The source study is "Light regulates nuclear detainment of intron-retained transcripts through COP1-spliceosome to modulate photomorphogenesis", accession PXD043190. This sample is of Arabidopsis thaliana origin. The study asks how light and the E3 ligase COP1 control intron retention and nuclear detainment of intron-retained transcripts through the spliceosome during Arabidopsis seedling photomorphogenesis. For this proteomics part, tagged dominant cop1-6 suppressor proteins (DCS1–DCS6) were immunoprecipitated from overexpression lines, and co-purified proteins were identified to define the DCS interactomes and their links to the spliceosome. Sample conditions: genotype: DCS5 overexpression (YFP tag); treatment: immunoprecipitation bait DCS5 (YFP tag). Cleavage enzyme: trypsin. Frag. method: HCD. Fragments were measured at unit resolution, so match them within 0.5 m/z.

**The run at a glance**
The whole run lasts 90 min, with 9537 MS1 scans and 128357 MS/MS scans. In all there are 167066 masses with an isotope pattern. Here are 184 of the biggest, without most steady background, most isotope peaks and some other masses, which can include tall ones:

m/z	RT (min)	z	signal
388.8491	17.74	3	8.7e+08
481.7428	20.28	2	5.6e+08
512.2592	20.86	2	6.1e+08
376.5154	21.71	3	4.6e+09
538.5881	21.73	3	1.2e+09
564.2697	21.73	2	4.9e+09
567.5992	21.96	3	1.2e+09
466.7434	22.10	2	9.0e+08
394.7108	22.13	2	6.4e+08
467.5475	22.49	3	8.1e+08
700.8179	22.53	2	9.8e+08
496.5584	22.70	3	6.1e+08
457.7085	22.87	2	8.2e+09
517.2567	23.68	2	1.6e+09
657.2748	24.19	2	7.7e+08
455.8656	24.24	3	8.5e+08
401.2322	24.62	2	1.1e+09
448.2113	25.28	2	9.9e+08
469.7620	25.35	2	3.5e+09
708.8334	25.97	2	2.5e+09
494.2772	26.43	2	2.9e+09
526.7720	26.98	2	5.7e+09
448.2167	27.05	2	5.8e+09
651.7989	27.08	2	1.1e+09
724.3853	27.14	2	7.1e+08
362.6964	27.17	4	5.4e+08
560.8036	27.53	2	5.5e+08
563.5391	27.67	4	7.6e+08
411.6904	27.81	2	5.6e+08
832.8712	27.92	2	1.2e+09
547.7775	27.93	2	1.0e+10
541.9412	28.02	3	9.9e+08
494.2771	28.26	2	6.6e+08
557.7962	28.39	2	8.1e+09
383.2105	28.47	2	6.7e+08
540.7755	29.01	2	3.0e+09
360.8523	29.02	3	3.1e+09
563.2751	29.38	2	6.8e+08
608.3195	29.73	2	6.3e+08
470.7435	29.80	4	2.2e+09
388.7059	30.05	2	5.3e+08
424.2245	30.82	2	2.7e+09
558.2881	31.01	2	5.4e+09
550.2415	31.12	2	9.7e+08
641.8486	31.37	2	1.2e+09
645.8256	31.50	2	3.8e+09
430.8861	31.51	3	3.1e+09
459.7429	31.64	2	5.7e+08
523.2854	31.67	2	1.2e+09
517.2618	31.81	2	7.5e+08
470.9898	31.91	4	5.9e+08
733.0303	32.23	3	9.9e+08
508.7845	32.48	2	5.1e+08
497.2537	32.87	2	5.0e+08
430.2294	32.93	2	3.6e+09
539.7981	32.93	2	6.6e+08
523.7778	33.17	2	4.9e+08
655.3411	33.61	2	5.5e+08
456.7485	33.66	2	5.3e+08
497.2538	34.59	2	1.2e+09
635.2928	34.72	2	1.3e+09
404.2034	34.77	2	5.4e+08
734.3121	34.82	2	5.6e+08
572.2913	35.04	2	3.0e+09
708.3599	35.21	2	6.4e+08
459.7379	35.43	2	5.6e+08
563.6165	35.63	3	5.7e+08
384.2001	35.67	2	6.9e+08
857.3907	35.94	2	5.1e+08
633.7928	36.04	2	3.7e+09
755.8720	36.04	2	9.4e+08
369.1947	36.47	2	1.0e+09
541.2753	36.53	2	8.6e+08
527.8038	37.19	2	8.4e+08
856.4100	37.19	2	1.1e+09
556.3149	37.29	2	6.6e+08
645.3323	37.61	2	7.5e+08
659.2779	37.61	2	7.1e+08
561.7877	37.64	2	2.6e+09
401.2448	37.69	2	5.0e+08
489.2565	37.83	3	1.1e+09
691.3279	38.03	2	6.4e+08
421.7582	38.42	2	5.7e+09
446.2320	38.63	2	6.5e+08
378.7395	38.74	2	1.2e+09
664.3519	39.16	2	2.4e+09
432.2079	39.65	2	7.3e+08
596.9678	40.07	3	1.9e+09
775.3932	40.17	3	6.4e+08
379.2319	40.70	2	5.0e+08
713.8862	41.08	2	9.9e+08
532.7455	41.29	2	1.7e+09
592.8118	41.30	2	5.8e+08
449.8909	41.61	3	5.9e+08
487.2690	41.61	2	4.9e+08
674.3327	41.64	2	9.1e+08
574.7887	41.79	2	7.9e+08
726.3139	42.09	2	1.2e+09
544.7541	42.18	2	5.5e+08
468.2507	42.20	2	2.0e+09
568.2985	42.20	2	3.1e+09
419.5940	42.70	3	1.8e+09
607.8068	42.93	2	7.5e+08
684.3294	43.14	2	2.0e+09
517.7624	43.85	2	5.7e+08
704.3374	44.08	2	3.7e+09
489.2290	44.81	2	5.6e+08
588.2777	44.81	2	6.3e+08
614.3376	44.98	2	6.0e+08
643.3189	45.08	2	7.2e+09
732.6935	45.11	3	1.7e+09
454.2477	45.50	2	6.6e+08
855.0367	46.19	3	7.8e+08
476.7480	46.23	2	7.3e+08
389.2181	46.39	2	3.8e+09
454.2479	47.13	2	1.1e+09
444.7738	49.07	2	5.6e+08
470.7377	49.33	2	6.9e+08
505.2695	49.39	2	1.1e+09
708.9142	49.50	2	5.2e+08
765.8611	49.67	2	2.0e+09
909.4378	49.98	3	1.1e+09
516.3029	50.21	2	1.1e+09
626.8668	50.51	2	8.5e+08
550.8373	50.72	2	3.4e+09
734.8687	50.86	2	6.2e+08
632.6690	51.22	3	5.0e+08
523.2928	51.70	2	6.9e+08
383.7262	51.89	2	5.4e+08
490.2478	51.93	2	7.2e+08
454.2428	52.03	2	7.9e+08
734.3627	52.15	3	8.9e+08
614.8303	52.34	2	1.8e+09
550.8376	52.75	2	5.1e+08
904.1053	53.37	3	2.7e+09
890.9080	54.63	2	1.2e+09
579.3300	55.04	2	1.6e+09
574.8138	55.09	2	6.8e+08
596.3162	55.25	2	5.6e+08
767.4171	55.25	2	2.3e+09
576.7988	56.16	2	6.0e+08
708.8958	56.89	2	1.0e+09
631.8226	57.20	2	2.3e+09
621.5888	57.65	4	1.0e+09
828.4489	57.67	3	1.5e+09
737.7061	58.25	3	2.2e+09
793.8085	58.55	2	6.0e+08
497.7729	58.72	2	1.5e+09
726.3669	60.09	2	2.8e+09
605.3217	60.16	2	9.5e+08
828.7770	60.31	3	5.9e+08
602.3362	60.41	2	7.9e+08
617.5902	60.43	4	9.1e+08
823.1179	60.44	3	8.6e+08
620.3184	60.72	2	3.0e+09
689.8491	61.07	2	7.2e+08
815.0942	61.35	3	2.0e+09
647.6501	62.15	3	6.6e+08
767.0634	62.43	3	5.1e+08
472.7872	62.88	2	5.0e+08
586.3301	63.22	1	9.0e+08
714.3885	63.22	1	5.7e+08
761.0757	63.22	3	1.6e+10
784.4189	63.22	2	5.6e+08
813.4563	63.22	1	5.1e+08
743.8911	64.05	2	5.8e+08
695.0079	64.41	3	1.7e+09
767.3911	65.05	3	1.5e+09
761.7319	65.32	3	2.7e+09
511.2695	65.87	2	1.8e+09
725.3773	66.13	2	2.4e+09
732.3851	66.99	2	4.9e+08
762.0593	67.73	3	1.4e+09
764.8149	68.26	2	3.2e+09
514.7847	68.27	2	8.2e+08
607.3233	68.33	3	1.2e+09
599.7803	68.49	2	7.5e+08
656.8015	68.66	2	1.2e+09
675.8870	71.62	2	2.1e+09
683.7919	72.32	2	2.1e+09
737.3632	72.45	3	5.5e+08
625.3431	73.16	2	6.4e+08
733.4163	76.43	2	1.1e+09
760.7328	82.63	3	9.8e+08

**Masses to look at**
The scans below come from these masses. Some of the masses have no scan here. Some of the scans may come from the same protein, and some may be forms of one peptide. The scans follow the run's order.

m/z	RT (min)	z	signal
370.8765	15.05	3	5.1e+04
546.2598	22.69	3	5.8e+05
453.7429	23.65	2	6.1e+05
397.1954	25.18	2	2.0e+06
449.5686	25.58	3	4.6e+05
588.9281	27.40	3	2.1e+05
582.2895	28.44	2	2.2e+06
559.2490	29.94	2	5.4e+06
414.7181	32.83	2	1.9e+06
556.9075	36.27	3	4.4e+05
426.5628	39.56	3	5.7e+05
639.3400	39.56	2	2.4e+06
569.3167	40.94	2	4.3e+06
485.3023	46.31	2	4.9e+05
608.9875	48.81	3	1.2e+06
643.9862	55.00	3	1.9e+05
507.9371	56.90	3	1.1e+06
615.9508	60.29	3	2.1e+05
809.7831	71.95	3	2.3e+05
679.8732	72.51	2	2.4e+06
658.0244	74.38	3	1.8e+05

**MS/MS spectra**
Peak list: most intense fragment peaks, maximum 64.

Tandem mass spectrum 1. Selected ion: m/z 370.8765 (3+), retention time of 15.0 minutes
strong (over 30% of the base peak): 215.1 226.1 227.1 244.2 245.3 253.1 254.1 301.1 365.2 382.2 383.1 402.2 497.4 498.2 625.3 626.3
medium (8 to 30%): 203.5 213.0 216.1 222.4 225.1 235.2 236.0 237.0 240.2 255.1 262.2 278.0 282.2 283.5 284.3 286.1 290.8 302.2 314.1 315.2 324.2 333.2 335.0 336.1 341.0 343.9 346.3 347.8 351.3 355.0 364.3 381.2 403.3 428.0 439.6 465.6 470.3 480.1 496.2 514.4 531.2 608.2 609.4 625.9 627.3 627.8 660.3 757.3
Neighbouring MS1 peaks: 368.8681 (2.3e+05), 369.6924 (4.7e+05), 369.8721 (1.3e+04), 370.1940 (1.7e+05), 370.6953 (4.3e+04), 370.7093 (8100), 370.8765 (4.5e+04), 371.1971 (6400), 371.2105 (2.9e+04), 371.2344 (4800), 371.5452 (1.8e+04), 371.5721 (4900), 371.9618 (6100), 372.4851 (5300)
Assignment: KKPPEETGPK, probability 99%
Source protein: hypothetical protein (AT9943_LOCUS16255, A0A7G2EZI5)
Peak labels: 226.1: y2-H2O or b4^2, 244.2: y2, 290.8: b5^2, 301.1: y3, 365.2: precursor-H2O^3, 402.2: y4, 428.0: y8^2, 531.2: y5, 660.3: y6, 757.3: y7

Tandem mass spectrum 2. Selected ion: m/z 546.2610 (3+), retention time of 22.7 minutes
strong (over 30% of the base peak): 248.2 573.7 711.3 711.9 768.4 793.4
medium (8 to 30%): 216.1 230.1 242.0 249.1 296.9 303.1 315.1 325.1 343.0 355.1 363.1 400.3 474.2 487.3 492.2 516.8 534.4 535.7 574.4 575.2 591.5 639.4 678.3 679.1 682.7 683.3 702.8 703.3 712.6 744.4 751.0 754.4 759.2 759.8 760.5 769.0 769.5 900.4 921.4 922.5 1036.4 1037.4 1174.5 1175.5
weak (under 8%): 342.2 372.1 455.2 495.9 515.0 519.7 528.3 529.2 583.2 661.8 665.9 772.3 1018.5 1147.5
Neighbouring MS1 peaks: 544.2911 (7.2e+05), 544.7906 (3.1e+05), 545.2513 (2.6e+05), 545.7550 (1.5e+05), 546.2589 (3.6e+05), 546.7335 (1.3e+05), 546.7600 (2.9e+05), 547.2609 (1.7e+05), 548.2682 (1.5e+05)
Assignment: TNGSIQDKDSVEDTK, probability 99%
Source protein: hypothetical protein (AT9943_LOCUS18035, A0A7G2F4B1)
Peak labels: 216.1: b2, 230.1: y2-H2O, 248.2: y2, 342.2: b4-H2O, 343.0: b4-NH3, 363.1: y3, 455.2: b5-H2O, 474.2: y4-H2O, 492.2: y4, 515.0: b10-H2O^2, 573.7: b11^2, 591.5: y5, 639.4: y11^2, 678.3: y6, 682.7: y12^2, 711.3: y13^2, 768.4: y14^2, 793.4: y7, 921.4: y8, 1036.4: y9, 1147.5: y10-NH3

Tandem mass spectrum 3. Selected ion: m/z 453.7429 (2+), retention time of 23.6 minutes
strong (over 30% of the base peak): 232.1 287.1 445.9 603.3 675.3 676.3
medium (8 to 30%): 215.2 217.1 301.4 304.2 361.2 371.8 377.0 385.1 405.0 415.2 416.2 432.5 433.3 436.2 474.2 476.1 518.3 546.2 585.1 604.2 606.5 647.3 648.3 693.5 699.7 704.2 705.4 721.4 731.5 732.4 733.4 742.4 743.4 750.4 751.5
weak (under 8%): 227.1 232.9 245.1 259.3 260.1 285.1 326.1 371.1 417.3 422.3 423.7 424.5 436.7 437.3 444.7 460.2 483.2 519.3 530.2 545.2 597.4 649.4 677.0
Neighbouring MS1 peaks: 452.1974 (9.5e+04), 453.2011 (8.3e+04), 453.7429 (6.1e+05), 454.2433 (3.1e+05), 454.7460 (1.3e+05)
Assignment: FREIEGR, probability 99%
Source protein: Calcium-binding EF hand family protein (ATEH1, Q9LM78)
Peak labels: 232.1: y2, 287.1: b2-NH3, 304.2: b2, 361.2: y3, 415.2: b3-H2O, 416.2: b3-NH3, 417.3: b3-NH3 isotope, 433.3: b3, 474.2: y4, 546.2: b4, 603.3: y5, 604.2: y5 isotope, 675.3: b5, 732.4: b6, 733.4: b6 isotope, 742.4: y6-NH3

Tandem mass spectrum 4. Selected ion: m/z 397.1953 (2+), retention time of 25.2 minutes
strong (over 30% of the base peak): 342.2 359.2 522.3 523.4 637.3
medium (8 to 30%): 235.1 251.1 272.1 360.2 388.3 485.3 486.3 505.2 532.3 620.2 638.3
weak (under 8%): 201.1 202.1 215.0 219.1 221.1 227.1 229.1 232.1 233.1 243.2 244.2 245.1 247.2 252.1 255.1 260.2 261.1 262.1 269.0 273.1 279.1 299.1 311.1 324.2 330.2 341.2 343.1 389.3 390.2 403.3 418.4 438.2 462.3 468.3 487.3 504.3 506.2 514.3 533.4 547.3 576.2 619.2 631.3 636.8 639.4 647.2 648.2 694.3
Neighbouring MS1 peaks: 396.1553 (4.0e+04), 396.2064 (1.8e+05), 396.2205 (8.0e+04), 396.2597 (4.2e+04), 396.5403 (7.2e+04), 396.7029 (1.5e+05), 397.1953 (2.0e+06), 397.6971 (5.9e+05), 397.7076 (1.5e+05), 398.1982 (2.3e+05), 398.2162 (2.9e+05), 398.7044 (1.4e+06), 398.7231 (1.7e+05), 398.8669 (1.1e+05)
Assignment: SPSYSPR, probability 85%; else other, probability 15%
Source protein: Serine/arginine-rich splicing factor SR45a (SR45A, Q84TH4)
Peak labels: 272.1: b3 or y2, 341.2: y3-H2O, 342.2: y3-NH3, 359.2: y3, 360.2: y3 isotope, 388.3: precursor-H2O^2, 505.2: y4-NH3, 506.2: y4-NH3 isotope, 522.3: y4, 523.4: y4 isotope, 619.2: b6

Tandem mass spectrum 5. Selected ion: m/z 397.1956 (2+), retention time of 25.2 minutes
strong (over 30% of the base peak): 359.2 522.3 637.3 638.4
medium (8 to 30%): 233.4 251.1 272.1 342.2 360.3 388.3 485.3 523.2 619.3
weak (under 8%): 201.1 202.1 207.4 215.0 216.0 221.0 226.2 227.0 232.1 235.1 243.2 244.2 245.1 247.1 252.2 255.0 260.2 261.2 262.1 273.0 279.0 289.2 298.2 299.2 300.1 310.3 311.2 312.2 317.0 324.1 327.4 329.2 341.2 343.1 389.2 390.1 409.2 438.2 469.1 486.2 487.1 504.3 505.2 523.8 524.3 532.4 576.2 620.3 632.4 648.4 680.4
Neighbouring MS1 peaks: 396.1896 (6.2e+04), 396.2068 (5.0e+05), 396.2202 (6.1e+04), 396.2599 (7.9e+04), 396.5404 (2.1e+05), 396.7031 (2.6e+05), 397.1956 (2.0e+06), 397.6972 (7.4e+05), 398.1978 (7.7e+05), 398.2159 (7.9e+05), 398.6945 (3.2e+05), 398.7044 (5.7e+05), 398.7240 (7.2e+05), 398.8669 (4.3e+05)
The same precursor as scan 4 and at about the same time. Recurring here: scan 4's b6, y3 and y4.
Assignment: SPSYSPR, probability 80%; else other, probability 20%
Source protein: Serine/arginine-rich splicing factor SR45a (SR45A, Q84TH4), if the peptide is right
Peak labels: 272.1: b3 or y2, 341.2: y3-H2O, 342.2: y3-NH3, 359.2: y3, 360.3: y3 isotope, 388.3: precursor-H2O^2, 522.3: y4, 523.2: y4 isotope, 619.3: b6

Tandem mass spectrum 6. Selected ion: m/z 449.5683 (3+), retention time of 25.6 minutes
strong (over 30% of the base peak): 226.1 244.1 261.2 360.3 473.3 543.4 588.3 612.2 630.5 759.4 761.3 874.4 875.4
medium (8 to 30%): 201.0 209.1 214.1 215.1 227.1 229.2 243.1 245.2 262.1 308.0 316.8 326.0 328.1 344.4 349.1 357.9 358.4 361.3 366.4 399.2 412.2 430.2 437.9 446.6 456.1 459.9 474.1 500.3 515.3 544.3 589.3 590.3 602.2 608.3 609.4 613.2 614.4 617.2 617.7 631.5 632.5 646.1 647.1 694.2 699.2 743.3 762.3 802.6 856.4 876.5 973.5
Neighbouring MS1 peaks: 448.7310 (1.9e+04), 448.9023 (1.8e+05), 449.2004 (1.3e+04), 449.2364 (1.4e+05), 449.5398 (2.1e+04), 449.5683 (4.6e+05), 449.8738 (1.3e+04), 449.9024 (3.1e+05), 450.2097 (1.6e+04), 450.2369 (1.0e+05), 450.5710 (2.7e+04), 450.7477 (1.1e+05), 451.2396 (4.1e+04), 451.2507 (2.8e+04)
Assignment: LERGSSEDLVNK, probability 99%
Source protein: Ferredoxin--nitrite reductase, chloroplastic (NIR1, Q39161)
Peak labels: 243.1: b2, 244.1: y2-NH3, 261.2: y2, 360.3: y3, 361.3: y3 isotope, 446.6: y8^2, 473.3: y4, 515.3: a5, 543.4: b5, 588.3: y5, 589.3: y5 isotope, 630.5: b6, 631.5: b6 isotope, 759.4: b7, 856.4: b8-H2O, 874.4: b8, 875.4: b8 isotope

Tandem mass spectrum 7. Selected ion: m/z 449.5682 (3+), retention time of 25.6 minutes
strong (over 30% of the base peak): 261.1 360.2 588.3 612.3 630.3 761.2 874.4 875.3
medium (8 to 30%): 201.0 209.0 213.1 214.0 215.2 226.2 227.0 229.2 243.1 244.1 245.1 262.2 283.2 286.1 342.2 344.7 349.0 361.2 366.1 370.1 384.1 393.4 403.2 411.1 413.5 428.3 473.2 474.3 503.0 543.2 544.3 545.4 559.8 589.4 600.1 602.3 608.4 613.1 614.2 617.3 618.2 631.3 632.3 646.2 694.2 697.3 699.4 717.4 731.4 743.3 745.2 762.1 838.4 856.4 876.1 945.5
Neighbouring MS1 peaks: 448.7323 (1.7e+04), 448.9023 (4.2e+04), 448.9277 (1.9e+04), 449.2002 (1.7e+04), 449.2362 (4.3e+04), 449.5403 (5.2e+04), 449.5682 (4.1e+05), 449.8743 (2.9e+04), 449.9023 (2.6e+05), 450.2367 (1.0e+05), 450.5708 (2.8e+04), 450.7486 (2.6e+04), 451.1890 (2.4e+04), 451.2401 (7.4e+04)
Same precursor as scan 6 and at about the same time. Shared peaks include scan 6's b2, b5, b6, b8, y2, y3, y4 and y5.
Assignment: LERGSSEDLVNK, probability 99%
Source protein: Ferredoxin--nitrite reductase, chloroplastic (NIR1, Q39161)
Peak labels: 243.1: b2, 244.1: y2-NH3, 261.1: y2, 342.2: y3-H2O, 360.2: y3, 361.2: y3 isotope, 403.2: y7^2, 473.2: y4, 543.2: b5, 588.3: y5, 589.4: y5 isotope, 612.3: b6-H2O, 613.1: b6-H2O isotope, 617.3: y11^2, 630.3: b6, 631.3: b6 isotope, 717.4: y6, 856.4: b8-H2O, 874.4: b8, 875.3: b8 isotope

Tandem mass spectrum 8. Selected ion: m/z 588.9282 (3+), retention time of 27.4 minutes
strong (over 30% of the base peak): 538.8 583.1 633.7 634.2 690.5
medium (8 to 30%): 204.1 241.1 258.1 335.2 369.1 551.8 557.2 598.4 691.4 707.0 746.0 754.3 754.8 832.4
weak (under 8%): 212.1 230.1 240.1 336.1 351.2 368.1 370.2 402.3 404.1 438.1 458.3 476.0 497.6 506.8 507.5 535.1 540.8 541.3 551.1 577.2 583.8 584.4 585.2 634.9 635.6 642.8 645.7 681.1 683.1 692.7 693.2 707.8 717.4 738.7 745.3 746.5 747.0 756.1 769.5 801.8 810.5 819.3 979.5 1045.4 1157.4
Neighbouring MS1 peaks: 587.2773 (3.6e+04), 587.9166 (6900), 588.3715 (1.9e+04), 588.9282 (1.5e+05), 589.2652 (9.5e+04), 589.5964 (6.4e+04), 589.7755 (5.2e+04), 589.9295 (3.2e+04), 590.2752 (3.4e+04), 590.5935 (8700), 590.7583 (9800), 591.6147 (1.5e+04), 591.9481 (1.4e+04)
Assignment: QEQIADRDEESEMGK, probability 99%
Source protein: UDP-glycosyltransferase 73B3 (UGT73B3, Q8W491)
Peak labels: 204.1: y2, 230.1: a2, 240.1: b2-H2O, 241.1: b2-NH3, 258.1: b2, 335.2: y3, 369.1: b3-NH3, 370.2: b3-NH3 isotope, 551.1: y5, 583.1: precursor-H2O^3, 598.4: y10^2, 634.2: y11^2, 690.5: y12^2, 707.0: b12-H2O^2, 754.8: y13^2

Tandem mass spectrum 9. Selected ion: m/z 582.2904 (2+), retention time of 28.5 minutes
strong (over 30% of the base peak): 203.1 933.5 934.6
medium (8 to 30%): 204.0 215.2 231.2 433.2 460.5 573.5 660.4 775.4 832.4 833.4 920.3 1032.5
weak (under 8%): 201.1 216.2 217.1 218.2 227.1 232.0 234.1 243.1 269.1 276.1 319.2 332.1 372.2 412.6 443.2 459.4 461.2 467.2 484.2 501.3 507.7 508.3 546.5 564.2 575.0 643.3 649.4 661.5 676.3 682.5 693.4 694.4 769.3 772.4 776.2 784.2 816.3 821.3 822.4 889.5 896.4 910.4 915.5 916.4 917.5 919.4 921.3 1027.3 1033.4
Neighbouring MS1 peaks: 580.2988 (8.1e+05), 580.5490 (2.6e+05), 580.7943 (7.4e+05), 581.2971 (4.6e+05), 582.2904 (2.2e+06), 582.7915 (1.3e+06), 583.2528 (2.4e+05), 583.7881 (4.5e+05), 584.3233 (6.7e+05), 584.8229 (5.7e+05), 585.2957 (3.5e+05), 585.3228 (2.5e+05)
Assignment: MVTGDNINTAK, probability 99%
Source protein: Calcium-transporting ATPase 2, plasma membrane-type (ACA2, O81108) (or a close relative)
Peak labels: 201.1: y2-NH3, 203.1: a2, 218.2: y2, 231.2: b2, 319.2: y3, 332.1: b3, 433.2: y4, 467.2: y9^2, 573.5: precursor-H2O^2, 643.3: y6-NH3, 660.4: y6, 661.5: y6 isotope, 775.4: y7, 832.4: y8, 833.4: y8 isotope, 915.5: y9-H2O, 933.5: y9, 934.6: y9 isotope, 1032.5: y10, 1033.4: y10 isotope

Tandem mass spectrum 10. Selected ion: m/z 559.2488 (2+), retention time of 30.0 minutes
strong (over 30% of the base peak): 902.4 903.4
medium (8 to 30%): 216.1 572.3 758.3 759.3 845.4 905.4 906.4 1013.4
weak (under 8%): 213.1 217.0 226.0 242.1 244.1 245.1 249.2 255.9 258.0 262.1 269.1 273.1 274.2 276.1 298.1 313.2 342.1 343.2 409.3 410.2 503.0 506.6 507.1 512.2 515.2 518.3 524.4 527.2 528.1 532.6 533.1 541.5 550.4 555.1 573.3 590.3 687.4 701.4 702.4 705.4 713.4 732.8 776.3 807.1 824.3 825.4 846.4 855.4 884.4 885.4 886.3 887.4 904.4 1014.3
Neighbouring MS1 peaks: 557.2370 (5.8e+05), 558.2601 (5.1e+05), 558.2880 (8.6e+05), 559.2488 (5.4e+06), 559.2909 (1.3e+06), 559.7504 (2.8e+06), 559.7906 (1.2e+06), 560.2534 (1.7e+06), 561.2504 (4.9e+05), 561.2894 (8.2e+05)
Assignment: SQGSGEYFSR, probability 99%
Source protein: Protein ASPARTIC PROTEASE IN GUARD CELL 1 (ASPG1, Q9LS40)
Peak labels: 216.1: b2, 262.1: y2, 273.1: b3, 342.1: b4-H2O, 409.3: y3, 572.3: y4, 573.3: y4 isotope, 701.4: y5, 702.4: y5 isotope, 758.3: y6, 759.3: y6 isotope, 845.4: y7, 846.4: y7 isotope, 884.4: y8-H2O, 885.4: y8-NH3, 886.3: y8-NH3 isotope, 902.4: y8, 903.4: y8 isotope, 1013.4: y9-NH3, 1014.3: y9-NH3 isotope

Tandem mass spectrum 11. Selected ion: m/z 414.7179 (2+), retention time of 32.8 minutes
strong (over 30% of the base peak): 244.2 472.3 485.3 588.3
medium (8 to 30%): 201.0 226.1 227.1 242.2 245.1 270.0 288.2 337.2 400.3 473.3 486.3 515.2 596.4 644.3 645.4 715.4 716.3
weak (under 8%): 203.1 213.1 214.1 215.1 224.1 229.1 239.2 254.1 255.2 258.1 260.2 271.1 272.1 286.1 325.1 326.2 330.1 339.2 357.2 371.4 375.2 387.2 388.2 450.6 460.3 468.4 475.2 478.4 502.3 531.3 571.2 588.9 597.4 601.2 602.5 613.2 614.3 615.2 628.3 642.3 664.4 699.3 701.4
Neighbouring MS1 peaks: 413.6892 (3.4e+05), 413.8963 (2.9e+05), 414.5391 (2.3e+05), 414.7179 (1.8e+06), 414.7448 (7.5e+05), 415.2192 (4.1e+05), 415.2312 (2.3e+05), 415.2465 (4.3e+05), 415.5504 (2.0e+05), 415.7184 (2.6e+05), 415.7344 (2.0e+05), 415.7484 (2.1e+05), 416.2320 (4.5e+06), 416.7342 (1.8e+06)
Assignment: GEGMPIPK, probability 80%; else other, probability 20%
Source protein: hypothetical protein (AT9943_LOCUS18035, A0A7G2F4B1), if the peptide is right
Peak labels: 226.1: b3-H2O or y2-H2O, 244.2: y2 or b3, 375.2: b4, 472.3: b5, 473.3: b5 isotope, 642.3: y6, 664.4: b7-H2O

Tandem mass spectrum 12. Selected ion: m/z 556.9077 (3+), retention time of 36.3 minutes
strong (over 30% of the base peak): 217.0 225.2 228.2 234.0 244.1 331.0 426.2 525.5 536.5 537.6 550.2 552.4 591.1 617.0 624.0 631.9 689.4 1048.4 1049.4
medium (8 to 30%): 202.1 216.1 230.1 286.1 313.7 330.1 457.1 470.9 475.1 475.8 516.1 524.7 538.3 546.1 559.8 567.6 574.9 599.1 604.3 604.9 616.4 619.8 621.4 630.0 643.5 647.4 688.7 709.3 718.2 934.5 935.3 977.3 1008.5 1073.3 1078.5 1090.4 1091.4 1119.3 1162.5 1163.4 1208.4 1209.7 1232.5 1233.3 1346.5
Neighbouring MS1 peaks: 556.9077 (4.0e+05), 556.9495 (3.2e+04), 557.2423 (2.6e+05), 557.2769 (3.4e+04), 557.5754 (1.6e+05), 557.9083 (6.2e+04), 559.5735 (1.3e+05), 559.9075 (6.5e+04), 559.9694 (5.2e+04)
Assignment: QDNMMDLTVDETEK, probability 35%; else other, probability 65%
Source protein: hypothetical protein (AXX17_At1g17570, A0A178W8A2), if the peptide is right
Peak labels: 216.1: a2, 244.1: b2, 330.1: a3, 475.1: b8^2, 524.7: b9^2, 525.5: y9^2, 591.1: y10^2, 604.3: y5-NH3, 621.4: y5, 718.2: b6-NH3, 934.5: y8, 1048.4: b9, 1049.4: y9

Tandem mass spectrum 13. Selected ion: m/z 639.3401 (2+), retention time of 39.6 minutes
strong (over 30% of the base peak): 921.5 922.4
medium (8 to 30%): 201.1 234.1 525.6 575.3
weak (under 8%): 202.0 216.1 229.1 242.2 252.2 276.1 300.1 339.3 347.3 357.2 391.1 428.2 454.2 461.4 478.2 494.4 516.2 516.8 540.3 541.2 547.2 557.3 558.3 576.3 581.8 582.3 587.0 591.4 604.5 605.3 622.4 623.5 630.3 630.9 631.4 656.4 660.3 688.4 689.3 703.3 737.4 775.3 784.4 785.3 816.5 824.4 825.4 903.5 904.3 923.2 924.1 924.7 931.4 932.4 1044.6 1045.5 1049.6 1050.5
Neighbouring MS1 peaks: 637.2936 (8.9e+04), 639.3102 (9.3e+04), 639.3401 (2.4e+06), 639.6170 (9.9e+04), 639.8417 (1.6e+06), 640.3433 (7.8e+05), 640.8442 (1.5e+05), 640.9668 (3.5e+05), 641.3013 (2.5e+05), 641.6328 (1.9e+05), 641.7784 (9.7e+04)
Assignment: DLKPSDQFISK, probability 99%
Source protein: ABC transporter B family member 26, chloroplastic (ABCB26, Q8RY46)
Peak labels: 201.1: a2, 216.1: y2-H2O, 229.1: b2, 234.1: y2, 347.3: y3, 461.4: y8^2, 494.4: y4, 525.6: y9^2, 581.8: y10^2, 622.4: y5, 623.5: y5 isotope, 737.4: y6, 784.4: b7, 785.3: b7 isotope, 824.4: y7, 825.4: y7 isotope, 921.5: y8, 922.4: y8 isotope, 931.4: b8, 932.4: b8 isotope, 1049.6: y9, 1050.5: y9 isotope

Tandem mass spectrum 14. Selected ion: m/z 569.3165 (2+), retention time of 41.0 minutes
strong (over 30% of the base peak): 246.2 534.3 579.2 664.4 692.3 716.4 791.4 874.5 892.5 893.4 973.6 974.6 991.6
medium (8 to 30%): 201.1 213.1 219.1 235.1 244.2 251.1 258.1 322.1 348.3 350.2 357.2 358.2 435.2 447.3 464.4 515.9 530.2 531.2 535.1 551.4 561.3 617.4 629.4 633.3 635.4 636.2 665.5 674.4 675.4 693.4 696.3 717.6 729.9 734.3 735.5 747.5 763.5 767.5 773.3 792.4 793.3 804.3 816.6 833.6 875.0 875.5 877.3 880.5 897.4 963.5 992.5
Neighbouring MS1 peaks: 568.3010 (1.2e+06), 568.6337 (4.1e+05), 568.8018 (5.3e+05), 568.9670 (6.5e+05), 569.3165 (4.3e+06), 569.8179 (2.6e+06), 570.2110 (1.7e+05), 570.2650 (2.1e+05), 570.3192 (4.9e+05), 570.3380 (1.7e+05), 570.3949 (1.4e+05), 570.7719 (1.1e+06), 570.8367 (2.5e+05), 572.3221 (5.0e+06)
Assignment: SAVSPHIVTVQ, probability 99%
Source protein: hypothetical protein (AT9943_LOCUS17204, A0A7G2F590)
Peak labels: 246.2: y2, 258.1: b3, 561.3: b6-H2O, 579.2: b6, 674.4: b7-H2O, 692.3: b7, 693.4: b7 isotope, 696.3: y6, 773.3: b8-H2O, 791.4: b8, 792.4: b8 isotope, 874.5: b9-H2O, 880.5: y8, 892.5: b9, 893.4: b9 isotope, 973.6: b10-H2O, 974.6: b10-H2O isotope, 991.6: b10, 992.5: b10 isotope

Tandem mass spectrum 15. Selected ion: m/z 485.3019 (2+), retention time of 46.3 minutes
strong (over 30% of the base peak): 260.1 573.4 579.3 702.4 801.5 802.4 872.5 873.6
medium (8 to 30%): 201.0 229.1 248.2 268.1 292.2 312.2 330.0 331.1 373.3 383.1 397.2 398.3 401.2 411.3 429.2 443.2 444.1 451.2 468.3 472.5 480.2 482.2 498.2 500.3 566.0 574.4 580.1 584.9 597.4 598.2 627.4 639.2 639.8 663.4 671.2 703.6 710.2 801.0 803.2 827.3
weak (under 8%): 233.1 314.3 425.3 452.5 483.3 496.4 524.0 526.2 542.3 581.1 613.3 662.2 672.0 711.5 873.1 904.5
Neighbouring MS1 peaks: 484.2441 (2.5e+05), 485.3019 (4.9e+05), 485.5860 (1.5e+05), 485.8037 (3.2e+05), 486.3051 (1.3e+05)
Assignment: PAVETVILK, probability 99%
Source protein: hypothetical protein (AT9943_LOCUS17204, A0A7G2F590)
Peak labels: 260.1: y2, 268.1: b3, 373.3: y3, 397.2: b4, 401.2: y7^2, 480.2: b5-H2O, 498.2: b5, 573.4: y5, 574.4: y5 isotope, 579.3: b6-H2O, 597.4: b6, 702.4: y6, 703.6: y6 isotope, 801.5: y7, 802.4: y7 isotope, 872.5: y8

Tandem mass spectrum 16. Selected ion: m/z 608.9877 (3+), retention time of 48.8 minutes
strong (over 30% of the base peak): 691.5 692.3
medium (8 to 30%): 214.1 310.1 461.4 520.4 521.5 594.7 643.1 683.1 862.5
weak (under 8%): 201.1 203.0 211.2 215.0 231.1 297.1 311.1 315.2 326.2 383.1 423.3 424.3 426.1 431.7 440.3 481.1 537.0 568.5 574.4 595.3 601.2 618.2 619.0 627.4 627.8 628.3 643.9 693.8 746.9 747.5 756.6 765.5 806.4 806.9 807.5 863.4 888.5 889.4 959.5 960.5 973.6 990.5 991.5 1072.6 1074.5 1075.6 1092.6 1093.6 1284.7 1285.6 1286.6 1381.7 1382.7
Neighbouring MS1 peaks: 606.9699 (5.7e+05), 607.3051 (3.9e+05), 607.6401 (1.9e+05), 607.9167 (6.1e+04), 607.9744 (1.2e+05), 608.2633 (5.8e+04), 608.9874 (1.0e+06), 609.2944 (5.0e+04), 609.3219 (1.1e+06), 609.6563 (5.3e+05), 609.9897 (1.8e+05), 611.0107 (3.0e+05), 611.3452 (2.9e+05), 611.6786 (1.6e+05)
Assignment: NVTEPPIDAPRDPLYK, probability 99%
Source protein: PLASTID TRANSCRIPTIONALLY ACTIVE protein 6, chloroplastic (PTAC6, Q9XI19)
Peak labels: 214.1: b2, 297.1: b3-H2O, 310.1: y2, 315.2: b3, 423.3: y3, 426.1: b4-H2O, 461.4: y12^3, 520.4: y4, 521.5: y4 isotope, 594.7: y10^2, 643.1: y11^2, 683.1: y12-NH3^2, 691.5: y12^2, 806.4: y14^2, 888.5: y7, 889.4: y7 isotope, 959.5: y8, 960.5: y8 isotope, 1074.5: y9, 1075.6: y9 isotope, 1284.7: y11, 1285.6: y11 isotope, 1381.7: y12

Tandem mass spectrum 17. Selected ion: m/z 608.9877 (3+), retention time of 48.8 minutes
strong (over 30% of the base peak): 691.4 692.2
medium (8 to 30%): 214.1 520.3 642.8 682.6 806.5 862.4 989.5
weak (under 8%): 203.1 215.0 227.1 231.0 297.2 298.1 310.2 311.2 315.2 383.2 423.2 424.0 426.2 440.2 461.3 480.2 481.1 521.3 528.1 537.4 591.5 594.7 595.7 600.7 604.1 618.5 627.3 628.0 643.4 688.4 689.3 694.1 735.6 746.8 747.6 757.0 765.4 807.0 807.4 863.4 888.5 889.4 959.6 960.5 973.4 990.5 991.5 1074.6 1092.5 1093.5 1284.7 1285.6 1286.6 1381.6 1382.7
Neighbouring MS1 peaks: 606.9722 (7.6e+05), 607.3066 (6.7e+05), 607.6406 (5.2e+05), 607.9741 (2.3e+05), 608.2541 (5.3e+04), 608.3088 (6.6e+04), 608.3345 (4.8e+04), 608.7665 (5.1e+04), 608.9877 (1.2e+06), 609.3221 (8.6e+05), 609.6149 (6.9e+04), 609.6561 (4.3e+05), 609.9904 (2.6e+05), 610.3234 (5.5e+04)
Same precursor as scan 16 and at about the same time. Shared peaks include scan 16's y7, y8, y9, y11, y11^2, y12, y12^2 and y14^2.
Assignment: NVTEPPIDAPRDPLYK, probability 99%
Source protein: PLASTID TRANSCRIPTIONALLY ACTIVE protein 6, chloroplastic (PTAC6, Q9XI19)
Peak labels: 214.1: b2, 297.2: b3-H2O, 310.2: y2, 315.2: b3, 423.2: y3, 424.0: y3 isotope, 426.2: b4-H2O, 480.2: y8^2, 520.3: y4, 521.3: y4 isotope, 642.8: y11^2, 682.6: y12-H2O^2, 691.4: y12^2, 806.5: y14^2, 888.5: y7, 889.4: y7 isotope, 959.6: y8, 960.5: y8 isotope, 1074.6: y9, 1284.7: y11, 1285.6: y11 isotope, 1381.6: y12

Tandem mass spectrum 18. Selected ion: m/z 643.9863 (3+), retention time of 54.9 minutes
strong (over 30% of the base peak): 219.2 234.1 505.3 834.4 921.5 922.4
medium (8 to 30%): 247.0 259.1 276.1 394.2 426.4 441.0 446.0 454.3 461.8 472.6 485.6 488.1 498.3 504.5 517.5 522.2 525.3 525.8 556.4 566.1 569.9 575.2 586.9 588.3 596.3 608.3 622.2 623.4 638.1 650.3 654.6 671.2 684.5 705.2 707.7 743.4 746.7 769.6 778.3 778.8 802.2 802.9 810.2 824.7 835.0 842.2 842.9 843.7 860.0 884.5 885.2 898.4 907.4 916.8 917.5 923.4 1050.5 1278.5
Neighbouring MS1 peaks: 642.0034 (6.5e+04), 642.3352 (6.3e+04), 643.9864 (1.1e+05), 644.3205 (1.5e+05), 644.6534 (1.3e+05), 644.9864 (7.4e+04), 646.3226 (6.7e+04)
Compared with scan 13, the neutral mass is about 652.27 Da heavier. The peaks in common include that scan's y2, y5, y8 and y9^2.
Assignment: VFQM[Oxidation]MDLKPSDQFISK, probability 85%; else VFQMM[Oxidation]DLKPSDQFISK, probability 15%
Localization is not certain.
Source protein: ABC transporter B family member 26, chloroplastic (ABCB26, Q8RY46)
Peak labels, taking the likeliest candidate: 219.2: a2, 234.1: y2, 247.0: b2, 505.3: b8^2, 522.2: b4, 525.3: y9^2, 588.3: b10-H2O^2, 622.2: y5, 638.1: precursor-H2O^3, 705.2: y12^2, 842.9: y14^2, 921.5: y8, 922.4: y8 isotope

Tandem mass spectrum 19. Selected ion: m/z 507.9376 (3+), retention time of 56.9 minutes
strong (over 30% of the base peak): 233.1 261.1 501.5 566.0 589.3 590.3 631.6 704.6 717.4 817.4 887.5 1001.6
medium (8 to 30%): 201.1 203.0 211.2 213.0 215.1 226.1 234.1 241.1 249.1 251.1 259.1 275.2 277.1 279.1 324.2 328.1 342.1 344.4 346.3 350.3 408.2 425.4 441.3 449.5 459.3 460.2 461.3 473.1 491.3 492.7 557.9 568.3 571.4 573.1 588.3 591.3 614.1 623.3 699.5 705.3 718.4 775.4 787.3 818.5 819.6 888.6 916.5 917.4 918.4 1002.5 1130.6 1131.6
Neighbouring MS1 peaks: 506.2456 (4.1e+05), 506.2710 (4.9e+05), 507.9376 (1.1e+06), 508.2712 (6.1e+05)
Assignment: LFMENGIEELAKK, probability 99%
Source protein: Ferredoxin--nitrite reductase, chloroplastic (NIR1, Q39161)
Peak labels: 233.1: a2, 261.1: b2, 275.2: y2, 346.3: y3, 441.3: y4-H2O, 459.3: y4, 501.5: y9^2, 566.0: y10^2, 571.4: y5-NH3, 588.3: y5, 631.6: y11^2, 704.6: y12^2, 717.4: y6, 718.4: y6 isotope, 887.5: y8, 888.6: y8 isotope, 1001.6: y9, 1002.5: y9 isotope, 1130.6: y10, 1131.6: y10 isotope

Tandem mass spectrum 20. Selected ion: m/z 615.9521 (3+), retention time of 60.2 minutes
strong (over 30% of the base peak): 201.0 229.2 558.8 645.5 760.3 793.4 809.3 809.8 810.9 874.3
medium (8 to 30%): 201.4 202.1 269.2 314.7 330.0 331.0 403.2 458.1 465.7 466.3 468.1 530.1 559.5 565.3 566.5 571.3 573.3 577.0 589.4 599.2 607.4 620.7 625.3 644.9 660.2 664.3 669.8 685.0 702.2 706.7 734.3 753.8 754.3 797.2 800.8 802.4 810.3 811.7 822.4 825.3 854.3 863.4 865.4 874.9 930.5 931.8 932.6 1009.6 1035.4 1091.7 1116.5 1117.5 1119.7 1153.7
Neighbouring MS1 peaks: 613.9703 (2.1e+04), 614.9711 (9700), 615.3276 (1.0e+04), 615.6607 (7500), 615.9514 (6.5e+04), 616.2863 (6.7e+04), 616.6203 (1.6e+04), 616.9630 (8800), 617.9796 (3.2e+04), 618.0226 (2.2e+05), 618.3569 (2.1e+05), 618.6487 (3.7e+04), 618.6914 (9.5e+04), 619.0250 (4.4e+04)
Assignment: VEVDDGDWHEVVGSFR, probability 99%
Source protein: Endo-1,4-beta-xylanase 2 (XYN2, O80596)
Peak labels: 201.0: a2, 229.2: b2, 465.7: y8^2, 466.3: y4, 558.8: y9^2, 565.3: y5, 644.9: y11^2, 664.3: y6, 702.2: y12^2 or a7, 760.3: y13^2, 793.4: y7, 809.8: y14^2, 874.3: y15^2, 930.5: y8, 1035.4: b9-H2O, 1116.5: y9, 1117.5: y9 isotope

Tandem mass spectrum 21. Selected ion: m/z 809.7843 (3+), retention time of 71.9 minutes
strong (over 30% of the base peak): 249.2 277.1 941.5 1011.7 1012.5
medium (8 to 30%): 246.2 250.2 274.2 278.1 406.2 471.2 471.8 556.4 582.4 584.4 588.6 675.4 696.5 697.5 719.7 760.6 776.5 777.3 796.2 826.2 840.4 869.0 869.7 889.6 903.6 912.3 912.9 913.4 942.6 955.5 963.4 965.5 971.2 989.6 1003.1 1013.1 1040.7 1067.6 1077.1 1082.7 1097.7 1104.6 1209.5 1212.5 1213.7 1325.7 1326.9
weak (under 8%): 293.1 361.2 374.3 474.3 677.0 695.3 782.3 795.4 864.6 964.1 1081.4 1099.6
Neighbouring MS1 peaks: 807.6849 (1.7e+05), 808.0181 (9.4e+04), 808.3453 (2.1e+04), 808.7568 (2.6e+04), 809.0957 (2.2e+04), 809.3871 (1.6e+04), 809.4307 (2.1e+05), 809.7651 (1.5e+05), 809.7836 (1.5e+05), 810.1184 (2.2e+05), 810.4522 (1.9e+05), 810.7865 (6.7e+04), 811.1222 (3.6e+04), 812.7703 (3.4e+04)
Assignment: LYEPTSGQILLDGVPLKELDVK, probability 99%
Source protein: ABC transporter B family member 26, chloroplastic (ABCB26, Q8RY46)
Peak labels: 246.2: y2, 249.2: a2, 277.1: b2, 361.2: y3, 406.2: b3, 474.3: y4, 776.5: y14^2, 869.0: y16^2, 912.9: b17^2 or y17^2, 941.5: y8, 942.6: y8 isotope, 963.4: y18^2, 989.6: b9, 1011.7: y19^2, 1040.7: y9, 1082.7: b20-H2O^2, 1097.7: y10, 1212.5: y11, 1325.7: y12, 1326.9: y12 isotope

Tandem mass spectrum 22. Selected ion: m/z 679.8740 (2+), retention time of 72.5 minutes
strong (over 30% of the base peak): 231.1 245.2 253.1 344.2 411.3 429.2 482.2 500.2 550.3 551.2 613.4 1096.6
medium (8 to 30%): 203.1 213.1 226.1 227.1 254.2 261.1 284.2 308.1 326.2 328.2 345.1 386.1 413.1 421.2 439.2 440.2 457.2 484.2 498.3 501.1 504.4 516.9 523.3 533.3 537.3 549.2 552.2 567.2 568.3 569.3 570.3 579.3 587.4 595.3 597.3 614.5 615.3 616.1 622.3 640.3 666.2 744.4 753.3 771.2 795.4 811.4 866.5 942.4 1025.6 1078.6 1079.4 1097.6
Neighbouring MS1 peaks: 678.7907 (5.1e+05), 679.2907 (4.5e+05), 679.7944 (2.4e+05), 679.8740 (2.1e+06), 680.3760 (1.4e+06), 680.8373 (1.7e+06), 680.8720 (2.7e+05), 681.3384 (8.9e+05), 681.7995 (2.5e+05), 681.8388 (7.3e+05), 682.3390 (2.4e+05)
Assignment: TELLGTPTETAIL, probability 95%
Source protein: Calcium-transporting ATPase 2, plasma membrane-type (ACA2, O81108) (or a close relative)
Peak labels: 203.1: a2, 213.1: b2-H2O, 231.1: b2, 245.2: y2, 326.2: b3-H2O, 344.2: b3, 439.2: b4-H2O, 457.2: b4, 587.4: a6, 597.3: b6-H2O, 615.3: b6, 744.4: y7, 795.4: b8-H2O, 942.4: b9, 1096.6: b11-H2O, 1097.6: b11-H2O isotope

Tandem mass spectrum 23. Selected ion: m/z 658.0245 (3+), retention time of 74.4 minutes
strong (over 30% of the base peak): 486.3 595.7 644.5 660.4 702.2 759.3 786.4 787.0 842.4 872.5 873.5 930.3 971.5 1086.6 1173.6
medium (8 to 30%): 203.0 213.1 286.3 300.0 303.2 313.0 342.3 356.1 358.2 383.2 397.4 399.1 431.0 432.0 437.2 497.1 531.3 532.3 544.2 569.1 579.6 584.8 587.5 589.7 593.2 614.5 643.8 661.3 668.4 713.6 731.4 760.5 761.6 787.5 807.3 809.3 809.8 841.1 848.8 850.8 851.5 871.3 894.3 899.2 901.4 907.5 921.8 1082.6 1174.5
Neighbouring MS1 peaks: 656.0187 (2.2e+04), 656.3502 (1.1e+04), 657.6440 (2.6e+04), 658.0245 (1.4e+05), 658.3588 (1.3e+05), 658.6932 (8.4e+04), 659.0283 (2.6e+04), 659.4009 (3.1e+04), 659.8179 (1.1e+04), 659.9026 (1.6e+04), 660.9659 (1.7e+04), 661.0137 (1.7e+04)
Assignment: LGTEGLDLSDVLVEVEKR, probability 99%
Source protein: tRNA-uridine aminocarboxypropyltransferase (AT9943_LOCUS22198, A0A7G2FGA9)
Peak labels: 303.2: y2, 383.2: b4-H2O, 486.3: y8^2, 531.3: y4, 587.5: y10^2, 643.8: y11^2, 660.4: y5, 661.3: y5 isotope, 759.3: y6, 760.5: y6 isotope, 786.4: y14^2, 850.8: y15^2, 872.5: y7, 873.5: y7 isotope, 901.4: y16^2, 930.3: y17^2, 971.5: y8, 1082.6: b11-H2O, 1086.6: y9, 1173.6: y10, 1174.5: y10 isotope

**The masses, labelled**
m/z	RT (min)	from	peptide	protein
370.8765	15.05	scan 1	KKPPEETGPK	hypothetical protein (A0A7G2EZI5)
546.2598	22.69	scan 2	TNGSIQDKDSVEDTK	hypothetical protein (A0A7G2F4B1)
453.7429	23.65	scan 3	FREIEGR	ATEH1
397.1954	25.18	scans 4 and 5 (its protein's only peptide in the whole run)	SPSYSPR	SR45A (rests on one peptide)
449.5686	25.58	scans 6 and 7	LERGSSEDLVNK	NIR1
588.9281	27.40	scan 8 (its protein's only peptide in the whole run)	QEQIADRDEESEMGK	UGT73B3 (rests on one peptide)
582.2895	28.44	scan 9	MVTGDNINTAK	ACA2 (or a close relative)
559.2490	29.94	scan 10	SQGSGEYFSR	ASPG1
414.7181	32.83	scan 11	GEGMPIPK (uncertain)	hypothetical protein (A0A7G2F4B1), if the peptide is right
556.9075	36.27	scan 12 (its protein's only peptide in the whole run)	QDNMMDLTVDETEK (only a guess)	hypothetical protein (A0A178W8A2), if the peptide is right (rests on one peptide)
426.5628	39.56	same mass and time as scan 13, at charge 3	DLKPSDQFISK	ABCB26
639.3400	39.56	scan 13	DLKPSDQFISK	ABCB26
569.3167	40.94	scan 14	SAVSPHIVTVQ	hypothetical protein (A0A7G2F590)
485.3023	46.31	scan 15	PAVETVILK	hypothetical protein (A0A7G2F590)
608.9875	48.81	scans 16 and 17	NVTEPPIDAPRDPLYK	PTAC6
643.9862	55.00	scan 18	VFQM[Oxidation]MDLKPSDQFISK (site uncertain)	ABCB26
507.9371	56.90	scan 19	LFMENGIEELAKK	NIR1
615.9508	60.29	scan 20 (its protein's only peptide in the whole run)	VEVDDGDWHEVVGSFR	XYN2 (rests on one peptide)
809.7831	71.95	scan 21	LYEPTSGQILLDGVPLKELDVK	ABCB26
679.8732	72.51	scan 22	TELLGTPTETAIL	ACA2 (or a close relative)
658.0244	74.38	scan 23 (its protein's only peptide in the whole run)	LGTEGLDLSDVLVEVEKR	tRNA-uridine aminocarboxypropyltransferase (A0A7G2FGA9) (rests on one peptide)

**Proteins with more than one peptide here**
- Scans 6, 7 and 19: 2 peptides of Ferredoxin--nitrite reductase, chloroplastic (NIR1, Q39161). These scans cover residues 82-94 and 358-369 of its 586 residues.
- Scans 9 and 22: 2 peptides of Calcium-transporting ATPase 2, plasma membrane-type (ACA2, O81108). These scans cover residues 517-529 and 678-688 of its 1014 residues. Each could also come from a close relative.
- Scans 13, 18 and 21: 3 peptides of ABC transporter B family member 26, chloroplastic (ABCB26, Q8RY46). These scans cover residues 429-444 and 506-527 of its 700 residues.
- Scans 14 and 15: 2 peptides of hypothetical protein (AT9943_LOCUS17204, A0A7G2F590). These scans cover residues 231-239 and 294-304 of its 437 residues.